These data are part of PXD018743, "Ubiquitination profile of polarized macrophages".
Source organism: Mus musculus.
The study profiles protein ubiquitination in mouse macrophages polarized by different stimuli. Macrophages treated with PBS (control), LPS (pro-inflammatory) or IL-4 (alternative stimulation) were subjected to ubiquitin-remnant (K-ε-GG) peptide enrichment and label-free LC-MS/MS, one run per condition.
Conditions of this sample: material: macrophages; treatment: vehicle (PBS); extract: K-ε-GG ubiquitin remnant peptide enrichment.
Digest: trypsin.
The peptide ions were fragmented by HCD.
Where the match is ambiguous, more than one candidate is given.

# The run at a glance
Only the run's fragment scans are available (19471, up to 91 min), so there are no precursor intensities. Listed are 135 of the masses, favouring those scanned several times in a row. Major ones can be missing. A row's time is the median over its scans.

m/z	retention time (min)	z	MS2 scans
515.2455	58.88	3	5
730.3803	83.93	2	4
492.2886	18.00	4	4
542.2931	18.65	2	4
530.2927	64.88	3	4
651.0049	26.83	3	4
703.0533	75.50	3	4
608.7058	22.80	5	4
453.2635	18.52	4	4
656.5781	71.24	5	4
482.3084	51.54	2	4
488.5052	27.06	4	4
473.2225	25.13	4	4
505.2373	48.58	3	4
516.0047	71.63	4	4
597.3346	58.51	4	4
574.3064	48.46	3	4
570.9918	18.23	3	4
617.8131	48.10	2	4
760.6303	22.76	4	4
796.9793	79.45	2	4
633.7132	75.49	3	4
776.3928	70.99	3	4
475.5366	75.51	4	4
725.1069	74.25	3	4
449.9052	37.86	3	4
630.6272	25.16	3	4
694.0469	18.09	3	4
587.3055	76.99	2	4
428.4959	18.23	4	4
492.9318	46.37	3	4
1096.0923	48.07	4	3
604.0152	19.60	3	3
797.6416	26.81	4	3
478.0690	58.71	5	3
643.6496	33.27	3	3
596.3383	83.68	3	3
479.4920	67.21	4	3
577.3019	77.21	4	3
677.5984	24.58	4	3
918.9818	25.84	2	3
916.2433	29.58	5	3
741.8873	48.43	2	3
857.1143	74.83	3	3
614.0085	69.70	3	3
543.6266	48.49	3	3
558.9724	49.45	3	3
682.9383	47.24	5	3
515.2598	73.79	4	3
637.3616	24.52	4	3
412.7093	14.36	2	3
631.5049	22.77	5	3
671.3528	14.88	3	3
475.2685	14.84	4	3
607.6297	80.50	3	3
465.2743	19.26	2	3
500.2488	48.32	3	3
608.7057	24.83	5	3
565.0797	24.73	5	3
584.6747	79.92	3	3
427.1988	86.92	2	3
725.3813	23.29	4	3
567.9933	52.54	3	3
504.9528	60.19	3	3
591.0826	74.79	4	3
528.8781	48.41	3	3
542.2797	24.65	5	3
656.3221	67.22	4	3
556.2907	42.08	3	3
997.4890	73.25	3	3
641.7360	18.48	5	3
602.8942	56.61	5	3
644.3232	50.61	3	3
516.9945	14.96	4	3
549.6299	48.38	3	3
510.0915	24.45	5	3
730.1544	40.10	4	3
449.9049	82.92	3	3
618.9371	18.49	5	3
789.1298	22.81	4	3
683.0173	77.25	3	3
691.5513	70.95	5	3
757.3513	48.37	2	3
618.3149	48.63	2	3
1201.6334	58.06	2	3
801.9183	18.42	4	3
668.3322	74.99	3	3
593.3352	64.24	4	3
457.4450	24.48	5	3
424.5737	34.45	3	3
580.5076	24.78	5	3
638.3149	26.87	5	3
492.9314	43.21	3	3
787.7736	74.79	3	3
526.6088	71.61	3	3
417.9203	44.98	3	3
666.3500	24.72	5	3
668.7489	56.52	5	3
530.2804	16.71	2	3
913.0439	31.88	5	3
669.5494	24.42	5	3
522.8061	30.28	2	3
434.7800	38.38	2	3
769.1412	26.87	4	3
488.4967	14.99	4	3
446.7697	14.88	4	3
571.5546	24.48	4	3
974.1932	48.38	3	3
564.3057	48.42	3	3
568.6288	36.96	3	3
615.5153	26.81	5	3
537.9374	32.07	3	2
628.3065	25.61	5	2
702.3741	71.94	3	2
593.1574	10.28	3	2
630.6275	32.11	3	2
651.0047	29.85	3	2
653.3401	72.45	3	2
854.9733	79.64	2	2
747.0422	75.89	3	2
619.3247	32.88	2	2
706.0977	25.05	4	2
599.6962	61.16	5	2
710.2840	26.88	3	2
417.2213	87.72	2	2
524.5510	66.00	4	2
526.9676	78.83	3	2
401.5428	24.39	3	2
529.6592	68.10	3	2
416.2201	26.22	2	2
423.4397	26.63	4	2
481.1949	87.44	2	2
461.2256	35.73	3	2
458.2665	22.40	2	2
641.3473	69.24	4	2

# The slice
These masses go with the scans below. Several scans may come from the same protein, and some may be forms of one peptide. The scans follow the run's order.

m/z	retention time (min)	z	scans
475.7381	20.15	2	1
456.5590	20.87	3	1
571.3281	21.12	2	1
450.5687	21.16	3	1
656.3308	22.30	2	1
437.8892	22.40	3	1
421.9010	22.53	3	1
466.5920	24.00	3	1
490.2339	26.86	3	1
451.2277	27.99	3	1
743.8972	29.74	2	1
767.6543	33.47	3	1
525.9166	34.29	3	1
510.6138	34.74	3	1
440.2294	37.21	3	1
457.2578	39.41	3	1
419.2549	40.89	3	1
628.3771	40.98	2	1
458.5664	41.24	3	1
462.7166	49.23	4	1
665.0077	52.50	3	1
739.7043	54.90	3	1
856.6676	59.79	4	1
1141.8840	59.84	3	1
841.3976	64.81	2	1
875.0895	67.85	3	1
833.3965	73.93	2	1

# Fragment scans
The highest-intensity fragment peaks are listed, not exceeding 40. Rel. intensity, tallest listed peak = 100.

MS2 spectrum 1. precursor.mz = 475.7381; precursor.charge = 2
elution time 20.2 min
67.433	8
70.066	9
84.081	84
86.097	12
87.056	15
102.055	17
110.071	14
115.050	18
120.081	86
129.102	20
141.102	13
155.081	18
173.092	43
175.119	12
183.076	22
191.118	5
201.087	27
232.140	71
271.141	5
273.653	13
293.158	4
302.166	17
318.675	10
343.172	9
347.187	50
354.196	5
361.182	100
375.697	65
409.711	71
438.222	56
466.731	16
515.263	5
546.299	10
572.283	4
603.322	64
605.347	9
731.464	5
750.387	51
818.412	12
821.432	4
Assignment: EAFK(+114.04)EGR
Match probability: 99%
Protein: Aldehyde dehydrogenase family 3 member B1 (Aldh3b1, Q80VQ0)
Marked peaks:
mz,ion
361.182,y3
120.081,imm(F)
232.140,y2
375.697,y5(2+)
603.322,y4
750.387,y5
173.092,a2
201.087,b2
183.076,b2-H2O
102.055,a1
302.166,y4(2+)
466.731,p-H2O(2+)
175.119,y1
343.172,y3-H2O
821.432,y6
293.158,y4-H2O(2+)
572.283,b4-H2O

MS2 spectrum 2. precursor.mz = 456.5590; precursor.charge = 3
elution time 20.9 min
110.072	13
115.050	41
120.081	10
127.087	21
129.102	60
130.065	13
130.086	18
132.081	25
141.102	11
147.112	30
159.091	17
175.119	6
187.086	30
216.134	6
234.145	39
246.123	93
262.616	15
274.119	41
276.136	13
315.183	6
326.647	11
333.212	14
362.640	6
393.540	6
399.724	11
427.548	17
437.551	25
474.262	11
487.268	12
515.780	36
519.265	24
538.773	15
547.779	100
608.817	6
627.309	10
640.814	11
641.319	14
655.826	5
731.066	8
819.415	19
Assignment: SWM(+15.99)KDEK(+114.04)VSK
Match probability: 98%
Protein: Aldehyde dehydrogenase family 3 member B1 (Aldh3b1, Q80VQ0)
Marked peaks:
mz,ion
547.779,y8(2+)
246.123,a2
129.102,y1-H2O
274.119,b2
234.145,y2
515.780,y8-CH4SO(2+)
147.112,y1
819.415,y6
130.086,y1-NH3
427.548,y9(3+)
159.091,imm(W)
538.773,y8-H2O(2+)
333.212,y3
641.319,y9(2+)+i
276.136,internal M(+15.99)K
640.814,y9(2+)
474.262,y7(2+)
608.817,y9-CH4SO(2+)
216.134,y2-H2O

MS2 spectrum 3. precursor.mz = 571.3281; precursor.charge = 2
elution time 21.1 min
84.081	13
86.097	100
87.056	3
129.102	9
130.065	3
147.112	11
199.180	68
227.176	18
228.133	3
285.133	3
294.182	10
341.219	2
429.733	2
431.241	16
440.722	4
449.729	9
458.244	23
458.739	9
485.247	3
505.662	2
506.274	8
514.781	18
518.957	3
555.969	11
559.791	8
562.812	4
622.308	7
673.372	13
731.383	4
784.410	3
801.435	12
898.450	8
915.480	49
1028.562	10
Assignment: IINQK(+114.04)HFK
Match probability: 99%
Protein: Aldehyde dehydrogenase family 3 member B1 (Aldh3b1, Q80VQ0) (or a close relative)
Marked peaks:
mz,ion
86.097,imm(L/I)
199.180,a2
915.480,y6
458.244,y6(2+)
514.781,y7(2+)
227.176,b2
431.241,y3
84.081,imm(K-NH3)
673.372,y4
801.435,y5
147.112,y1
294.182,y2
1028.562,y7
449.729,y6-NH3(2+)
129.102,y1-H2O
898.450,y6-NH3
506.274,y7-NH3(2+)
622.308,internal NQK(+114.04)H
562.812,p-NH3(2+)
228.133,internal IN
285.133,internal HF
87.056,imm(N)
784.410,y5-NH3
485.247,internal NQK(+114.04)
341.219,b3

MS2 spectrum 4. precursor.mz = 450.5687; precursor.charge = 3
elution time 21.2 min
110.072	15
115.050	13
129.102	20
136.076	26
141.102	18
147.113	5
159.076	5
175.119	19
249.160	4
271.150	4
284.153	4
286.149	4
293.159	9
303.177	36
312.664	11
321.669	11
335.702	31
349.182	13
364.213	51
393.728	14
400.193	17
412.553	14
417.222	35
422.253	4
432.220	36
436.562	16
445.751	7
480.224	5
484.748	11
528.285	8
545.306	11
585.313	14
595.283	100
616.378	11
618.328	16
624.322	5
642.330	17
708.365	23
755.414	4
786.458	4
Assignment: RNEK(+114.04)IYEQR
Match probability: 99%
Protein: Linker for activation of T-cells family member 2 (Lat2, Q9JHL0)
Marked peaks:
mz,ion
595.283,y4
432.220,y3
303.177,y2
136.076,imm(Y)
708.365,y5
175.119,y1
642.330,b4
400.193,b3
321.669,b4(2+)
312.664,b4-H2O(2+)
624.322,b4-H2O
271.150,b2
755.414,b5
286.149,y2-NH3

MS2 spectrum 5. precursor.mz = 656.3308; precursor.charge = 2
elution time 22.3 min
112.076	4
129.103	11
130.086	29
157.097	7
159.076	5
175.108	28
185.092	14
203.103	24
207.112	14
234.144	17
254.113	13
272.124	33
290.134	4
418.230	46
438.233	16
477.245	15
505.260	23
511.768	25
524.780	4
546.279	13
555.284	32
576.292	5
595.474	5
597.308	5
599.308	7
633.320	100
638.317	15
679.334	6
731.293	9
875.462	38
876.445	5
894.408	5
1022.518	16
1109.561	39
Assignment: TTSFK(+114.04)GASPSSK
Match probability: 99%
Protein: BTB/POZ domain-containing adapter for CUL3-mediated RhoA degradation protein 3 (Kctd10, Q922M3)
Marked peaks:
mz,ion
633.320,y7
418.230,y4
1109.561,y10
875.462,y8
272.124,b3-H2O
555.284,y10(2+)
130.086,y1-NH3
175.108,a2
511.768,y9(2+)
203.103,b2
505.260,y5
234.144,y2
438.233,y8(2+)
1022.518,y9
477.245,internal SFK(+114.04)
185.092,b2-H2O
546.279,y10-H2O(2+)
129.103,y1-H2O
679.334,b5
576.292,y6
159.076,internal AS
290.134,b3

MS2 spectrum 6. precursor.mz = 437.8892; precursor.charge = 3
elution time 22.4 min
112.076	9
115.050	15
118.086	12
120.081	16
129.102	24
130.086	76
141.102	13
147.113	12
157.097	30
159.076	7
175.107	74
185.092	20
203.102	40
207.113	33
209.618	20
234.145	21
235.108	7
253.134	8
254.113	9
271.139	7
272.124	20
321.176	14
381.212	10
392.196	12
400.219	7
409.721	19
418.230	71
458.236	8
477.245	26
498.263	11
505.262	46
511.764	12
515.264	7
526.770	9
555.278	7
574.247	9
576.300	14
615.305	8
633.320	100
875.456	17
The same neutral mass as scan 5, in a different charge state and at about the same time. Recurring here: scan 5's y2, y4, y5, y6, y7, y8, y9(2+) and y10(2+).
Assignment: TTSFK(+114.04)GASPSSK
Match probability: 99%
Protein: BTB/POZ domain-containing adapter for CUL3-mediated RhoA degradation protein 3 (Kctd10, Q922M3)
Marked peaks:
mz,ion
633.320,y7
130.086,y1-NH3
175.107,a2
418.230,y4
505.262,y5
203.102,b2
207.113,internal SF-CO
477.245,internal SFK(+114.04)
129.102,y1-H2O
234.145,y2
185.092,b2-H2O
272.124,b3-H2O
209.618,y4(2+)
875.456,y8
120.081,imm(F)
321.176,y3
576.300,y6
147.113,y1
511.764,y9(2+)
253.134,y5(2+)
458.236,internal K(+114.04)GAS
615.305,y7-H2O
235.108,internal SF
159.076,internal AS
400.219,y4-H2O
555.278,y10(2+)

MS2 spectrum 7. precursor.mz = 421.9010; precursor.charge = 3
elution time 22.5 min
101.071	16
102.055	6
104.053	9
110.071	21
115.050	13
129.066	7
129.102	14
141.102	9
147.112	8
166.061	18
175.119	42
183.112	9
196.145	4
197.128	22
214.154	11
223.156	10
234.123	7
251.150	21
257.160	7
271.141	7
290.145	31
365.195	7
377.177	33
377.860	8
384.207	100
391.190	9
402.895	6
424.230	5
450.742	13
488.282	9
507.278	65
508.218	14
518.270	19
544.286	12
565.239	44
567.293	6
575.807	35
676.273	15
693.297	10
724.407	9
Assignment: IHIK(+114.04)RPDDR
Match probability: 85%
Protein: BTB/POZ domain-containing adapter for CUL3-mediated RhoA degradation protein 3 (Kctd10, Q922M3)
Marked peaks:
mz,ion
384.207,y8(3+)
507.278,y7(2+)
175.119,y1
575.807,y8(2+)
290.145,y2
251.150,b2
110.071,imm(H)
223.156,a2
567.293,y8-NH3(2+)

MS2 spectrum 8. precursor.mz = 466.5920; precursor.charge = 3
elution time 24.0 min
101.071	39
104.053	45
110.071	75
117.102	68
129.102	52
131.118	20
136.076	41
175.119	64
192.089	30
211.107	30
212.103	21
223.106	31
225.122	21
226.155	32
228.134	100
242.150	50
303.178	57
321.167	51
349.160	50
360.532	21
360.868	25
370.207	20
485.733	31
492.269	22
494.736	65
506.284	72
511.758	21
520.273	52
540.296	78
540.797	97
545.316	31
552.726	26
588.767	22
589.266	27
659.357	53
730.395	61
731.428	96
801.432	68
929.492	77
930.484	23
Assignment: VQIQQAANK(+114.04)GAR
Match probability: 99%
Protein: Ral guanine nucleotide dissociation stimulator-like 1 (Rgl1, Q60695)
Marked peaks:
mz,ion
228.134,b2
929.492,y8
801.432,y7
175.119,y1
730.395,y6
303.178,y3
659.357,y5
101.071,imm(Q)
545.316,y4
211.107,b2-NH3
370.207,internal QIQ

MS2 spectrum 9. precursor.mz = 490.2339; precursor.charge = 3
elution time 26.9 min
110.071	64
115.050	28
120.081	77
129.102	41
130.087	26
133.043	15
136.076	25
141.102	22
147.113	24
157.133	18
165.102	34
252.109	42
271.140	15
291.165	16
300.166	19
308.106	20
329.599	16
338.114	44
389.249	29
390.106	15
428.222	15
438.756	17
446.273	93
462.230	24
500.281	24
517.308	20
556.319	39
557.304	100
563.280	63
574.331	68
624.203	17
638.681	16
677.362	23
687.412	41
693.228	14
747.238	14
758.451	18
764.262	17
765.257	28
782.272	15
Assignment: FC(+57.02)DNSSAIQGK(+114.04)K
Match probability: 99%
Protein: Phosphoribosylformylglycinamidine synthase (Pfas, Q5SUR0)
Marked peaks:
mz,ion
557.304,y4-NH3
446.273,y3
120.081,imm(F)
574.331,y4
129.102,y1-H2O
687.412,y5
556.319,y4-H2O
389.249,y2
765.257,b7-NH3
130.087,y1-NH3
147.113,y1
308.106,b2
300.166,internal GK(+114.04)
758.451,y6
764.262,b7-H2O
624.203,b5
133.043,imm(C(cam))
390.106,internal C(+57.02)DN
428.222,internal QGK(+114.04)
782.272,b7
693.228,b6-H2O

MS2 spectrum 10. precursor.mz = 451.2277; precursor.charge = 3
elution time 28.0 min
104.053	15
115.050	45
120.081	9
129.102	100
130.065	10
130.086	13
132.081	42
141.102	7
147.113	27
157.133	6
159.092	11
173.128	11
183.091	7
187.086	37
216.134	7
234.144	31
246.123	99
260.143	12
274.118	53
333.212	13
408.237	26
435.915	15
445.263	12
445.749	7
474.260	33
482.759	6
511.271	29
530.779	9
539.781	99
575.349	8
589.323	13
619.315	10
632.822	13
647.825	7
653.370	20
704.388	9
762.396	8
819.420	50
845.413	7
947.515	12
Against scan 2, this peptide measures about 15.99 Da lighter. Shared peaks include that scan's b2, y1, y2, y3, y6 and y7(2+). Shifted by that mass, divided by the ion's charge: that scan's y8(2+) to 539.781, y9(2+) to 632.822.
Assignment: SWMKDEK(+114.04)VSK
Match probability: 99%
Protein: Aldehyde dehydrogenase family 3 member B1 (Aldh3b1, Q80VQ0)
Marked peaks:
mz,ion
129.102,y1-H2O
246.123,a2
539.781,y8(2+)
274.118,b2
819.420,y6
474.260,y7(2+)
234.144,y2
147.113,y1
104.053,imm(M)
333.212,y3
632.822,y9(2+)
130.086,y1-NH3
947.515,y7
260.143,internal MK
159.092,imm(W)
530.779,y8-H2O(2+)
704.388,y5
575.349,y4
216.134,y2-H2O

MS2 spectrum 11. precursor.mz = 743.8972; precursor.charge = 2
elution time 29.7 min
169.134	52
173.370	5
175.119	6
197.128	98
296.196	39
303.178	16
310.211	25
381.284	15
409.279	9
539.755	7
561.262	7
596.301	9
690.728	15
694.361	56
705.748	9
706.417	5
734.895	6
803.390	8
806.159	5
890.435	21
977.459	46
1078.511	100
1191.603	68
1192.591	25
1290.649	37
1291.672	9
Assignment: VPVITSSK(+114.04)EEQR
Match probability: 99%
Protein: BTB/POZ domain-containing adapter for CUL3-mediated RhoA degradation protein 3 (Kctd10, Q922M3)
Marked peaks:
mz,ion
1078.511,y8
197.128,b2
1191.603,y9
694.361,y11(2+)
169.134,a2
977.459,y7
296.196,b3
1290.649,y10
310.211,internal PVI
890.435,y6
303.178,y2
381.284,a4
409.279,b4
596.301,y9(2+)
803.390,y5
539.755,y8(2+)
561.262,y4
175.119,y1
734.895,p-H2O(2+)

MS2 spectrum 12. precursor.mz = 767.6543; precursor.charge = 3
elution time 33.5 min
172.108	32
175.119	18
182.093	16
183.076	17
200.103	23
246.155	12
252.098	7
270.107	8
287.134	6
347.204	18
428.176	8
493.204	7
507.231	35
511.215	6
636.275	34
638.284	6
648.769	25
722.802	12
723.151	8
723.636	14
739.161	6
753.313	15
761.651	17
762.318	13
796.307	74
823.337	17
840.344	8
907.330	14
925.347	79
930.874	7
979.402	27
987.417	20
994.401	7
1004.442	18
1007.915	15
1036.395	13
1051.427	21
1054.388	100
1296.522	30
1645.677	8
Assignment: QASGPSQDSFK(+114.04)EEC(+57.02)EC(+57.02)TAR
Match probability: 99%
Protein: Thiosulfate sulfurtransferase/rhodanese-like domain-containing protein 2 (Tstd2, Q3U269)
Marked peaks:
mz,ion
1054.388,y8
925.347,y7
796.307,y6
507.231,y4
636.275,y5
172.108,a2
1296.522,y9
979.402,y15(2+)
648.769,y9(2+)
200.103,b2
1051.427,y17(2+)
987.417,b10-H2O
347.204,y3
175.119,y1
183.076,b2-NH3
761.651,p-H2O(3+)
823.337,y12(2+)
182.093,b2-H2O
753.313,b8-H2O
1007.915,y16(2+)
907.330,y7-H2O
1036.395,y8-H2O
246.155,y2
428.176,internal PSQD
840.344,b9-H2O
270.107,b3-NH3
1645.677,y12
930.874,y14(2+)
638.284,b7-H2O
287.134,b3
511.215,b6-NH3

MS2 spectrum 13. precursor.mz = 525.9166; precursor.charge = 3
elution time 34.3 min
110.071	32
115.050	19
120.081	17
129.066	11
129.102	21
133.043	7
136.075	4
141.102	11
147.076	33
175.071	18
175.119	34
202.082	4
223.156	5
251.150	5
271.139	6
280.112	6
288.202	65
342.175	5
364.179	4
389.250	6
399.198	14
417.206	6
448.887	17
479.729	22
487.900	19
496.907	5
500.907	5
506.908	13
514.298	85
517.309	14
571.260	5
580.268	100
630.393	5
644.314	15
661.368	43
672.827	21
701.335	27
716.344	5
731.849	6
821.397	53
Assignment: SSK(+114.04)GGSHC(+57.02)FPELR
Match probability: 99%
Protein: Thiosulfate sulfurtransferase/rhodanese-like domain-containing protein 2 (Tstd2, Q3U269)
Marked peaks:
mz,ion
580.268,y10(2+)
514.298,y4
288.202,y2
821.397,y6
661.368,y5
175.119,y1
147.076,a2
110.071,imm(H)
701.335,y11(2+)
479.729,y7(2+)
115.050,internal GG
175.071,b2
120.081,imm(F)
399.198,b3-H2O
133.043,imm(C(cam))
417.206,b3
571.260,y10-H2O(2+)
496.907,y12(3+)
202.082,internal GGS

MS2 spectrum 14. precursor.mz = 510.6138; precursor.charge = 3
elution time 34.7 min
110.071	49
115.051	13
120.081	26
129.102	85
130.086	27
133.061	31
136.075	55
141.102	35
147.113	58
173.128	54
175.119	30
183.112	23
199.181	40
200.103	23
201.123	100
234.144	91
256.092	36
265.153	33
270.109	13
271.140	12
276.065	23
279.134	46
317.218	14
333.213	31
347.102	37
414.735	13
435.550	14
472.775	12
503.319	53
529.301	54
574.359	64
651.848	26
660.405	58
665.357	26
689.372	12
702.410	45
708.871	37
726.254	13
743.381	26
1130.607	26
Assignment: ISAQDAK(+114.04)QAGLVSK
Match probability: 99%
Protein: Enoyl-CoA hydratase, mitochondrial (Echs1, Q8BH95)
Marked peaks:
mz,ion
201.123,b2
234.144,y2
129.102,y1-H2O
574.359,y6
147.113,y1
173.128,a2
503.319,y5
702.410,y7
708.871,y13(2+)
333.213,y3
130.086,y1-NH3
665.357,y12(2+)
1130.607,y10
183.112,b2-H2O
200.103,internal AQ
472.775,y8(2+)

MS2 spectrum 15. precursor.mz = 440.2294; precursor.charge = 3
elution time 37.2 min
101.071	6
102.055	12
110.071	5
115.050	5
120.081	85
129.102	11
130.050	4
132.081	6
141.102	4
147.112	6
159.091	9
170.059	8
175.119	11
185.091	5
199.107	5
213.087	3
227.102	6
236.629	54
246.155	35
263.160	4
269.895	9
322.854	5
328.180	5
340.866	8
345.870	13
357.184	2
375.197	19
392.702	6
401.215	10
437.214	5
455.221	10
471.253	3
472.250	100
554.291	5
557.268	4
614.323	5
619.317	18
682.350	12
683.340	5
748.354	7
Assignment: QTK(+114.04)VEFPEAR
Match probability: 99%
Protein: BTB/POZ domain-containing adapter for CUL3-mediated RhoA degradation protein 3 (Kctd10, Q922M3) (or a close relative)
Marked peaks:
mz,ion
472.250,b3
120.081,imm(F)
236.629,b3(2+)
246.155,y2
375.197,y3
619.317,y5
102.055,imm(E)
682.350,b5-H2O
175.119,y1
455.221,b3-NH3
748.354,y6
227.102,internal PE
101.071,a1
683.340,b5-NH3
554.291,b4-NH3
199.107,internal PE-CO
213.087,b2-NH3
471.253,internal K(+114.04)VE
357.184,y3-H2O

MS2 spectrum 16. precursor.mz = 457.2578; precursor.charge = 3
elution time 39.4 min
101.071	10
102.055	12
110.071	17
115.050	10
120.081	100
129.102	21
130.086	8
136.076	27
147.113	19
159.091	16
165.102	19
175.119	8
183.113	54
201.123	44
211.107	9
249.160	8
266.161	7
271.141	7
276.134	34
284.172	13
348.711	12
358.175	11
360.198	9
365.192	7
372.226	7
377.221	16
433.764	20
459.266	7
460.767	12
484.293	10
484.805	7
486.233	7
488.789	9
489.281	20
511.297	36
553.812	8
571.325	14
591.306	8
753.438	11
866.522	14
Assignment: EVFQLK(+114.04)GGIHK
Match probability: 99%
Protein: Thiosulfate sulfurtransferase/rhodanese-like domain-containing protein 2 (Tstd2, Q3U269)
Marked peaks:
mz,ion
120.081,imm(F)
201.123,a2
511.297,y5
276.134,internal FQ
129.102,y1-H2O
489.281,y8-NH3(2+)
433.764,y7(2+)
147.113,y1
110.071,imm(H)
377.221,y6(2+)
571.325,y9(2+)
866.522,y7
284.172,y2
102.055,a1
358.175,b3-H2O
753.438,y6
101.071,imm(Q)
115.050,internal GG
211.107,b2-H2O
130.086,y1-NH3
486.233,b4-H2O
365.192,internal GGIH
266.161,y2-H2O

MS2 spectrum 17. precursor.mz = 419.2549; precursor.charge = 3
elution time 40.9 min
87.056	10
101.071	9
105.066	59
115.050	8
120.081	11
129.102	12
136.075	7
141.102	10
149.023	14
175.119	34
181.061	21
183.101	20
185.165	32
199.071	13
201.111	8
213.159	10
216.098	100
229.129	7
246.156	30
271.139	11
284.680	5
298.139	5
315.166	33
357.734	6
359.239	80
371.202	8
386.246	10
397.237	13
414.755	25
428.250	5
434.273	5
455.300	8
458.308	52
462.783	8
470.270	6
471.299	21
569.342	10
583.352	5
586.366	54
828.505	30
Assignment: SQVIK(+114.04)QVLAR
Match probability: 99%
Protein: Aldehyde dehydrogenase family 3 member B1 (Aldh3b1, Q80VQ0)
Marked peaks:
mz,ion
216.098,b2
359.239,y3
586.366,y5
458.308,y4
175.119,y1
315.166,b3
185.165,internal VI-CO
828.505,y6
246.156,y2
414.755,y6(2+)
471.299,y7(2+)
199.071,b2-NH3
569.342,y5-NH3
213.159,internal VI
101.071,imm(Q)
462.783,y7-NH3(2+)
371.202,internal K(+114.04)Q
455.300,internal VIK(+114.04)
229.129,y2-NH3
470.270,internal K(+114.04)QV
298.139,b3-NH3
428.250,b4
583.352,internal QVIK(+114.04)

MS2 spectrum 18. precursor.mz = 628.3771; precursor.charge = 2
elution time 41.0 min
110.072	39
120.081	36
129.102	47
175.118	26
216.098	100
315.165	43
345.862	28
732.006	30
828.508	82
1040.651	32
The same neutral mass as scan 17, in a different charge state and at about the same time. The peaks in common include that scan's b2, b3, y1 and y6.
Assignment: SQVIK(+114.04)QVLAR
Match probability: 90%
Protein: Aldehyde dehydrogenase family 3 member B1 (Aldh3b1, Q80VQ0)
Marked peaks:
mz,ion
216.098,b2
828.508,y6
315.165,b3
1040.651,y8
175.118,y1

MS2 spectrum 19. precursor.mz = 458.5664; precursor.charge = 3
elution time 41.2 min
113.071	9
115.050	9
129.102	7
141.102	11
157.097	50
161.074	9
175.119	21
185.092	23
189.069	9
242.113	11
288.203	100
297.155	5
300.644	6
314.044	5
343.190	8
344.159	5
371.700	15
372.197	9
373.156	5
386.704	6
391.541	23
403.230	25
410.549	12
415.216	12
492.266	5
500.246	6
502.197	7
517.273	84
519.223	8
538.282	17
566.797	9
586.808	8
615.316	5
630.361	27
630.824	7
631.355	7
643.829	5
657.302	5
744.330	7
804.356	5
Assignment: SPGMEK(+114.04)INDLR
Match probability: 90%
Could also be: SPGMEK(+114.04)LNDLR 10%
Protein: Aldehyde dehydrogenase family 3 member B1 (Aldh3b1, Q80VQ0) (or a close relative)
Marked peaks for the first candidate:
mz,ion
288.203,y2
517.273,y4
157.097,a2
630.361,y5
403.230,y3
185.092,b2
175.119,y1
242.113,b3
161.074,internal GM-CO
566.797,y8(2+)
189.069,internal GM
502.197,b5
744.330,b6
500.246,y4-NH3
643.829,y10(2+)
657.302,internal PGMEK(+114.04)
373.156,b4
492.266,y7-H2O(2+)

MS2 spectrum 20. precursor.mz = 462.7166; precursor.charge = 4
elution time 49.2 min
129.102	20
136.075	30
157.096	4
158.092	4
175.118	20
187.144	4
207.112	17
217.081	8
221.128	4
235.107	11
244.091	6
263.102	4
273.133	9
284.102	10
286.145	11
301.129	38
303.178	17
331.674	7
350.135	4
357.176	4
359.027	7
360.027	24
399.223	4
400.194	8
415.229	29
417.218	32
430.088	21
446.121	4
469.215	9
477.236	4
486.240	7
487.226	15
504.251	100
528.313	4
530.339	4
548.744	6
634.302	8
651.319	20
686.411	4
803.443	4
Assignment: YHGK(+114.04)FSFDTFSNQR
Match probability: 99%
Protein: Aldehyde dehydrogenase family 3 member B1 (Aldh3b1, Q80VQ0) (or a close relative)
Marked peaks:
mz,ion
504.251,y4
301.129,b2
417.218,y3
136.075,imm(Y)
651.319,y5
175.118,y1
207.112,internal FS-CO
303.178,y2
487.226,y4-NH3
235.107,internal FS
273.133,a2
400.194,y3-NH3
217.081,internal DT
486.240,y4-H2O
548.744,b8(2+)
263.102,internal FD
158.092,y1-NH3
350.135,internal SFD

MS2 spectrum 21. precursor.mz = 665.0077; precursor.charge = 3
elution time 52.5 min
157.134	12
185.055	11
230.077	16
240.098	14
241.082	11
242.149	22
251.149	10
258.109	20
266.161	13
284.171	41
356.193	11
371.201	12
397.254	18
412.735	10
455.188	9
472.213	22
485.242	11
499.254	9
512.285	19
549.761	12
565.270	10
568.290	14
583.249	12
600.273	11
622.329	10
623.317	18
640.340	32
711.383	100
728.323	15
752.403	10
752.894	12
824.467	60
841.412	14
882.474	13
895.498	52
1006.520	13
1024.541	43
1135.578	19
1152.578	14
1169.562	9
Assignment: DNK(+114.04)QQLQEALAQDLHK
Match probability: 99%
Protein: Aldehyde dehydrogenase family 3 member B1 (Aldh3b1, Q80VQ0)
Marked peaks:
mz,ion
711.383,y6
824.467,y7
895.498,y8
1024.541,y9
284.171,y2
640.340,y5
472.213,b3
242.149,internal QL
258.109,internal QE
1135.578,y10-NH3
512.285,y4
397.254,y3
623.317,y5-NH3
230.077,b2
728.323,b5
841.412,b6
240.098,internal QE-H2O
568.290,y10-NH3(2+)
266.161,y2-H2O
1006.520,y9-H2O
882.474,y14(2+)
371.201,internal K(+114.04)Q
583.249,b4-NH3
549.761,b8(2+)
752.894,y13-NH3(2+)
485.242,b7(2+)
356.193,y6(2+)
600.273,b4
412.735,y7(2+)
251.149,internal LH
622.329,y5-H2O
752.403,y13-H2O(2+)
499.254,internal QLQE
1169.562,b9
455.188,b3-NH3

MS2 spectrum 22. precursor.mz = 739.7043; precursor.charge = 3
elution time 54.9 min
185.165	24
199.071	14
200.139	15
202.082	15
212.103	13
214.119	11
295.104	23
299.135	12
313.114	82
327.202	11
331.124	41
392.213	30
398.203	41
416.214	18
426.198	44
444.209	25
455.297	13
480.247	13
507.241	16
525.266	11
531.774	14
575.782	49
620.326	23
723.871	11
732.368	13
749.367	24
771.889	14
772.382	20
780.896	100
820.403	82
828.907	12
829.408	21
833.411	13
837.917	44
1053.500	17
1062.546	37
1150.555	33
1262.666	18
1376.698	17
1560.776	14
Assignment: ESNLVNPSNSLK(+114.04)AELDGSTK
Match probability: 99%
Protein: Thiosulfate sulfurtransferase/rhodanese-like domain-containing protein 2 (Tstd2, Q3U269)
Marked peaks:
mz,ion
780.896,y14(2+)
313.114,b3-H2O
820.403,y8
426.198,b4-H2O
837.917,y15(2+)
331.124,b3
398.203,internal VNPS
1062.546,y9
392.213,y4
444.209,b4
749.367,y7
620.326,y6
829.408,y15-NH3(2+)
772.382,y14-NH3(2+)
416.214,a4
1262.666,y11
1376.698,y12
507.241,y5
202.082,internal SN
1560.776,y14
199.071,b2-H2O
531.774,y9(2+)
771.889,y14-H2O(2+)
212.103,internal NP
732.368,y13(2+)
299.135,internal NPS
828.907,y15-H2O(2+)
214.119,internal VN
525.266,b5-H2O
327.202,internal NLV

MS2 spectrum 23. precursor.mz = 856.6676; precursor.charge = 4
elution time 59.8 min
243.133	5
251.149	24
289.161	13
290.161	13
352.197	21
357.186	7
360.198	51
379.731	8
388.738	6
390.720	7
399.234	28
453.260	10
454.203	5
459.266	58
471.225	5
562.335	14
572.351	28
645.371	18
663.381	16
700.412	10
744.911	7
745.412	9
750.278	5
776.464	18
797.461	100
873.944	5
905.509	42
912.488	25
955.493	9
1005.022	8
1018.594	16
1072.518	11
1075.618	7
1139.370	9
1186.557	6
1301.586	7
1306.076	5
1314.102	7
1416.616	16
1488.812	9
Assignment: HLTPITLELGGK(+114.04)NPC(+57.02)YVDDNC(+57.02)DPQIVANR
Match probability: 99%
Protein: Aldehyde dehydrogenase family 3 member B1 (Aldh3b1, Q80VQ0)
Marked peaks:
mz,ion
797.461,y7
459.266,y4
360.198,y3
905.509,b8
572.351,y5
399.234,y7(2+)
912.488,y8
251.149,b2
352.197,b3
645.371,b6-H2O
776.464,b7
1018.594,b9
663.381,b6
1416.616,y12
562.335,b5
289.161,y2
1072.518,y9
700.412,y6
453.260,b8(2+)
1488.812,b13
745.412,b13(2+)+i
379.731,b7-H2O(2+)
357.186,internal K(+114.04)N
744.911,b13(2+)
1314.102,b22(2+)
1301.586,y11
1075.618,b10
390.720,y7-NH3(2+)
388.738,b7(2+)
1186.557,y10
243.133,internal LE
750.278,internal PC(+57.02)YVDD

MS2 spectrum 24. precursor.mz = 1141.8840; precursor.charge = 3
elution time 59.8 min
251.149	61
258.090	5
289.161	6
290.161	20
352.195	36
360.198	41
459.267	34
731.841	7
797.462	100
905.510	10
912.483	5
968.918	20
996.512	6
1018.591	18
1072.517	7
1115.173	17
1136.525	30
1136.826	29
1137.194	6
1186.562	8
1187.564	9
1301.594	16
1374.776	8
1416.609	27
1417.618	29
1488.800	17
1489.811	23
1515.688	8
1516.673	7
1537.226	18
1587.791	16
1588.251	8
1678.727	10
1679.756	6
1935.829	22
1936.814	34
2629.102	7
The same neutral mass as scan 23, at another charge and at about the same time. Recurring here: scan 23's y3, y4, y7, y8, y9, y10, y11 and y12.
Assignment: HLTPITLELGGK(+114.04)NPC(+57.02)YVDDNC(+57.02)DPQIVANR
Match probability: 99%
Protein: Aldehyde dehydrogenase family 3 member B1 (Aldh3b1, Q80VQ0)
Marked peaks:
mz,ion
797.462,y7
251.149,b2
360.198,y3
352.195,b3
459.267,y4
1417.618,y12+i
1416.609,y12
1489.811,b13+i
1935.829,y16
1018.591,b9
1488.800,b13
1301.594,y11
905.510,b8
1678.727,y14
1187.564,y10+i
1515.688,y13
1374.776,b12
1186.562,y10
1072.517,y9
289.161,y2
258.090,internal PC(+57.02)
912.483,y8

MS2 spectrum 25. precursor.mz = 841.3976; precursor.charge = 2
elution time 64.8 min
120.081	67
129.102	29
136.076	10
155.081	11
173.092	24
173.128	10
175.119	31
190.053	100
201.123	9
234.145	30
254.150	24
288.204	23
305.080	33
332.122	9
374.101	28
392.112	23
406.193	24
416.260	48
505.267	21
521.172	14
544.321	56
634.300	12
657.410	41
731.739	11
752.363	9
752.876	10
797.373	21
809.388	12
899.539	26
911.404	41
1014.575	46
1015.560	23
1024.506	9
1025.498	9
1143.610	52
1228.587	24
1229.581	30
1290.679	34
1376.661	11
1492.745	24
Assignment: (+42.01)-M(+15.99)DSFEDK(+114.04)LQQLR
Match probability: 99%
Protein: Aldehyde dehydrogenase family 3 member B1 (Aldh3b1, Q80VQ0)
Marked peaks:
mz,ion
190.053,b1
120.081,imm(F)
544.321,y4
1143.610,y8
416.260,y3
1014.575,y7
657.410,y5
1290.679,y9
305.080,b2
175.119,y1
374.101,b3-H2O
899.539,y6
1492.745,y11
392.112,b3
288.204,y2
521.172,b4-H2O

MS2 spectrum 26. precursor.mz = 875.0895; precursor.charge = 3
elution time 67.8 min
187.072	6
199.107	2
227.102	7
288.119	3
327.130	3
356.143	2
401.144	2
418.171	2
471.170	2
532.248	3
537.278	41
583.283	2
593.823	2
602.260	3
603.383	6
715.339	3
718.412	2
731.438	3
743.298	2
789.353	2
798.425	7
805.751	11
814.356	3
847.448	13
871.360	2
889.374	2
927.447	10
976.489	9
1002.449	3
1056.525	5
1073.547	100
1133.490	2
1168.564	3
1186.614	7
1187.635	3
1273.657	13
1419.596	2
Assignment: no peptide assigned

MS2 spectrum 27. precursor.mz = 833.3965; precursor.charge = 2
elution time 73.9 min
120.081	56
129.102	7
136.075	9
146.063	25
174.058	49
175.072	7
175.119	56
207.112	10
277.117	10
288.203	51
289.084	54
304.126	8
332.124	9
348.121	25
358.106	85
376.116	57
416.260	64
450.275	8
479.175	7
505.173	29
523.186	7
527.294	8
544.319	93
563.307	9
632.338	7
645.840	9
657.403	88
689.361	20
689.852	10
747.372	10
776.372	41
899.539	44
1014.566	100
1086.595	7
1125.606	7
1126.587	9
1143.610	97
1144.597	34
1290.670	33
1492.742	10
Against scan 25, this peptide measures about 16.00 Da lighter. Shared peaks include that scan's y3, y4, y5, y6, y7, y8, y9 and y11. Shifted by that mass: scan 25's b2 to 289.084, b3 to 376.116.
Assignment: (+42.01)-MDSFEDK(+114.04)LQQLR
Match probability: 99%
Protein: Aldehyde dehydrogenase family 3 member B1 (Aldh3b1, Q80VQ0)
Marked peaks:
mz,ion
1014.566,y7
1143.610,y8
544.319,y4
657.403,y5
358.106,b3-H2O
416.260,y3
376.116,b3
175.119,y1
120.081,imm(F)
289.084,b2
288.203,y2
174.058,b1
899.539,y6
1290.670,y9
505.173,b4-H2O
146.063,a1
348.121,a3
689.361,y10(2+)
1492.742,y11
277.117,internal FE
645.840,y9(2+)
563.307,y8-H2O(2+)
1126.587,y8-NH3
527.294,y4-NH3
450.275,y6(2+)
523.186,b4
1125.606,y8-H2O
479.175,internal DSFE

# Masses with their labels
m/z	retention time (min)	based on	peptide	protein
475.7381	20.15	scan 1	EAFK(+114.04)EGR	Aldh3b1
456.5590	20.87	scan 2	SWM(+15.99)KDEK(+114.04)VSK	Aldh3b1
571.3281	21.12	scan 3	IINQK(+114.04)HFK	Aldh3b1 (or a close relative)
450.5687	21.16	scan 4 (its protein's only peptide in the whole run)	RNEK(+114.04)IYEQR	Lat2 (rests on one peptide)
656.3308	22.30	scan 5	TTSFK(+114.04)GASPSSK	Kctd10
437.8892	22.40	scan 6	TTSFK(+114.04)GASPSSK	Kctd10
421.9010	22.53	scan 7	IHIK(+114.04)RPDDR	Kctd10
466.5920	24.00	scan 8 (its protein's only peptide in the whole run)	VQIQQAANK(+114.04)GAR	Rgl1 (rests on one peptide)
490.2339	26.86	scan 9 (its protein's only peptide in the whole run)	FC(+57.02)DNSSAIQGK(+114.04)K	Pfas (rests on one peptide)
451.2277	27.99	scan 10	SWMKDEK(+114.04)VSK	Aldh3b1
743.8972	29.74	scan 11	VPVITSSK(+114.04)EEQR	Kctd10
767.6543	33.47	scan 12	QASGPSQDSFK(+114.04)EEC(+57.02)EC(+57.02)TAR	Tstd2
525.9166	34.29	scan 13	SSK(+114.04)GGSHC(+57.02)FPELR	Tstd2
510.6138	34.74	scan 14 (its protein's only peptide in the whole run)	ISAQDAK(+114.04)QAGLVSK	Echs1 (rests on one peptide)
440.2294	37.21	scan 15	QTK(+114.04)VEFPEAR	Kctd10 (or a close relative)
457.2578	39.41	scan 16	EVFQLK(+114.04)GGIHK	Tstd2
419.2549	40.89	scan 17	SQVIK(+114.04)QVLAR	Aldh3b1
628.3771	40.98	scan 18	SQVIK(+114.04)QVLAR	Aldh3b1
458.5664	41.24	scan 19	SPGMEK(+114.04)INDLR	Aldh3b1 (or a close relative)
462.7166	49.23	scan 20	YHGK(+114.04)FSFDTFSNQR	Aldh3b1 (or a close relative)
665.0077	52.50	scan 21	DNK(+114.04)QQLQEALAQDLHK	Aldh3b1
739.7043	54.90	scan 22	ESNLVNPSNSLK(+114.04)AELDGSTK	Tstd2
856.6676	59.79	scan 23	HLTPITLELGGK(+114.04)NPC(+57.02)YVDDNC(+57.02)DPQIVANR	Aldh3b1
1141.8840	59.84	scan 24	HLTPITLELGGK(+114.04)NPC(+57.02)YVDDNC(+57.02)DPQIVANR	Aldh3b1
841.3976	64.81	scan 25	(+42.01)-M(+15.99)DSFEDK(+114.04)LQQLR	Aldh3b1
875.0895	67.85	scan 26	unknown	-
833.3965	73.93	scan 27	(+42.01)-MDSFEDK(+114.04)LQQLR	Aldh3b1

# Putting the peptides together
- Scans 1, 2, 3, 10, 17, 18, 19, 20, 21, 23, 24, 25 and 27: 9 peptides of Aldehyde dehydrogenase family 3 member B1 (Aldh3b1, Q80VQ0). These scans cover residues 1-19, 39-54, 80-89, 203-231, 285-292, 371-380, 413-426 and 432-442 of its 468 residues. 3 of the peptides could also come from a close relative.
- Scans 5, 6, 7, 11 and 15: 4 peptides of BTB/POZ domain-containing adapter for CUL3-mediated RhoA degradation protein 3 (Kctd10, Q922M3). These scans cover residues 21-32, 140-151, 239-248 and 302-310 of its 315 residues. 1 of the peptides could also come from a close relative.
- Scans 12, 13, 16 and 22: 4 peptides of Thiosulfate sulfurtransferase/rhodanese-like domain-containing protein 2 (Tstd2, Q3U269). These scans cover residues 27-46, 243-255, 375-385 and 465-483 of its 495 residues.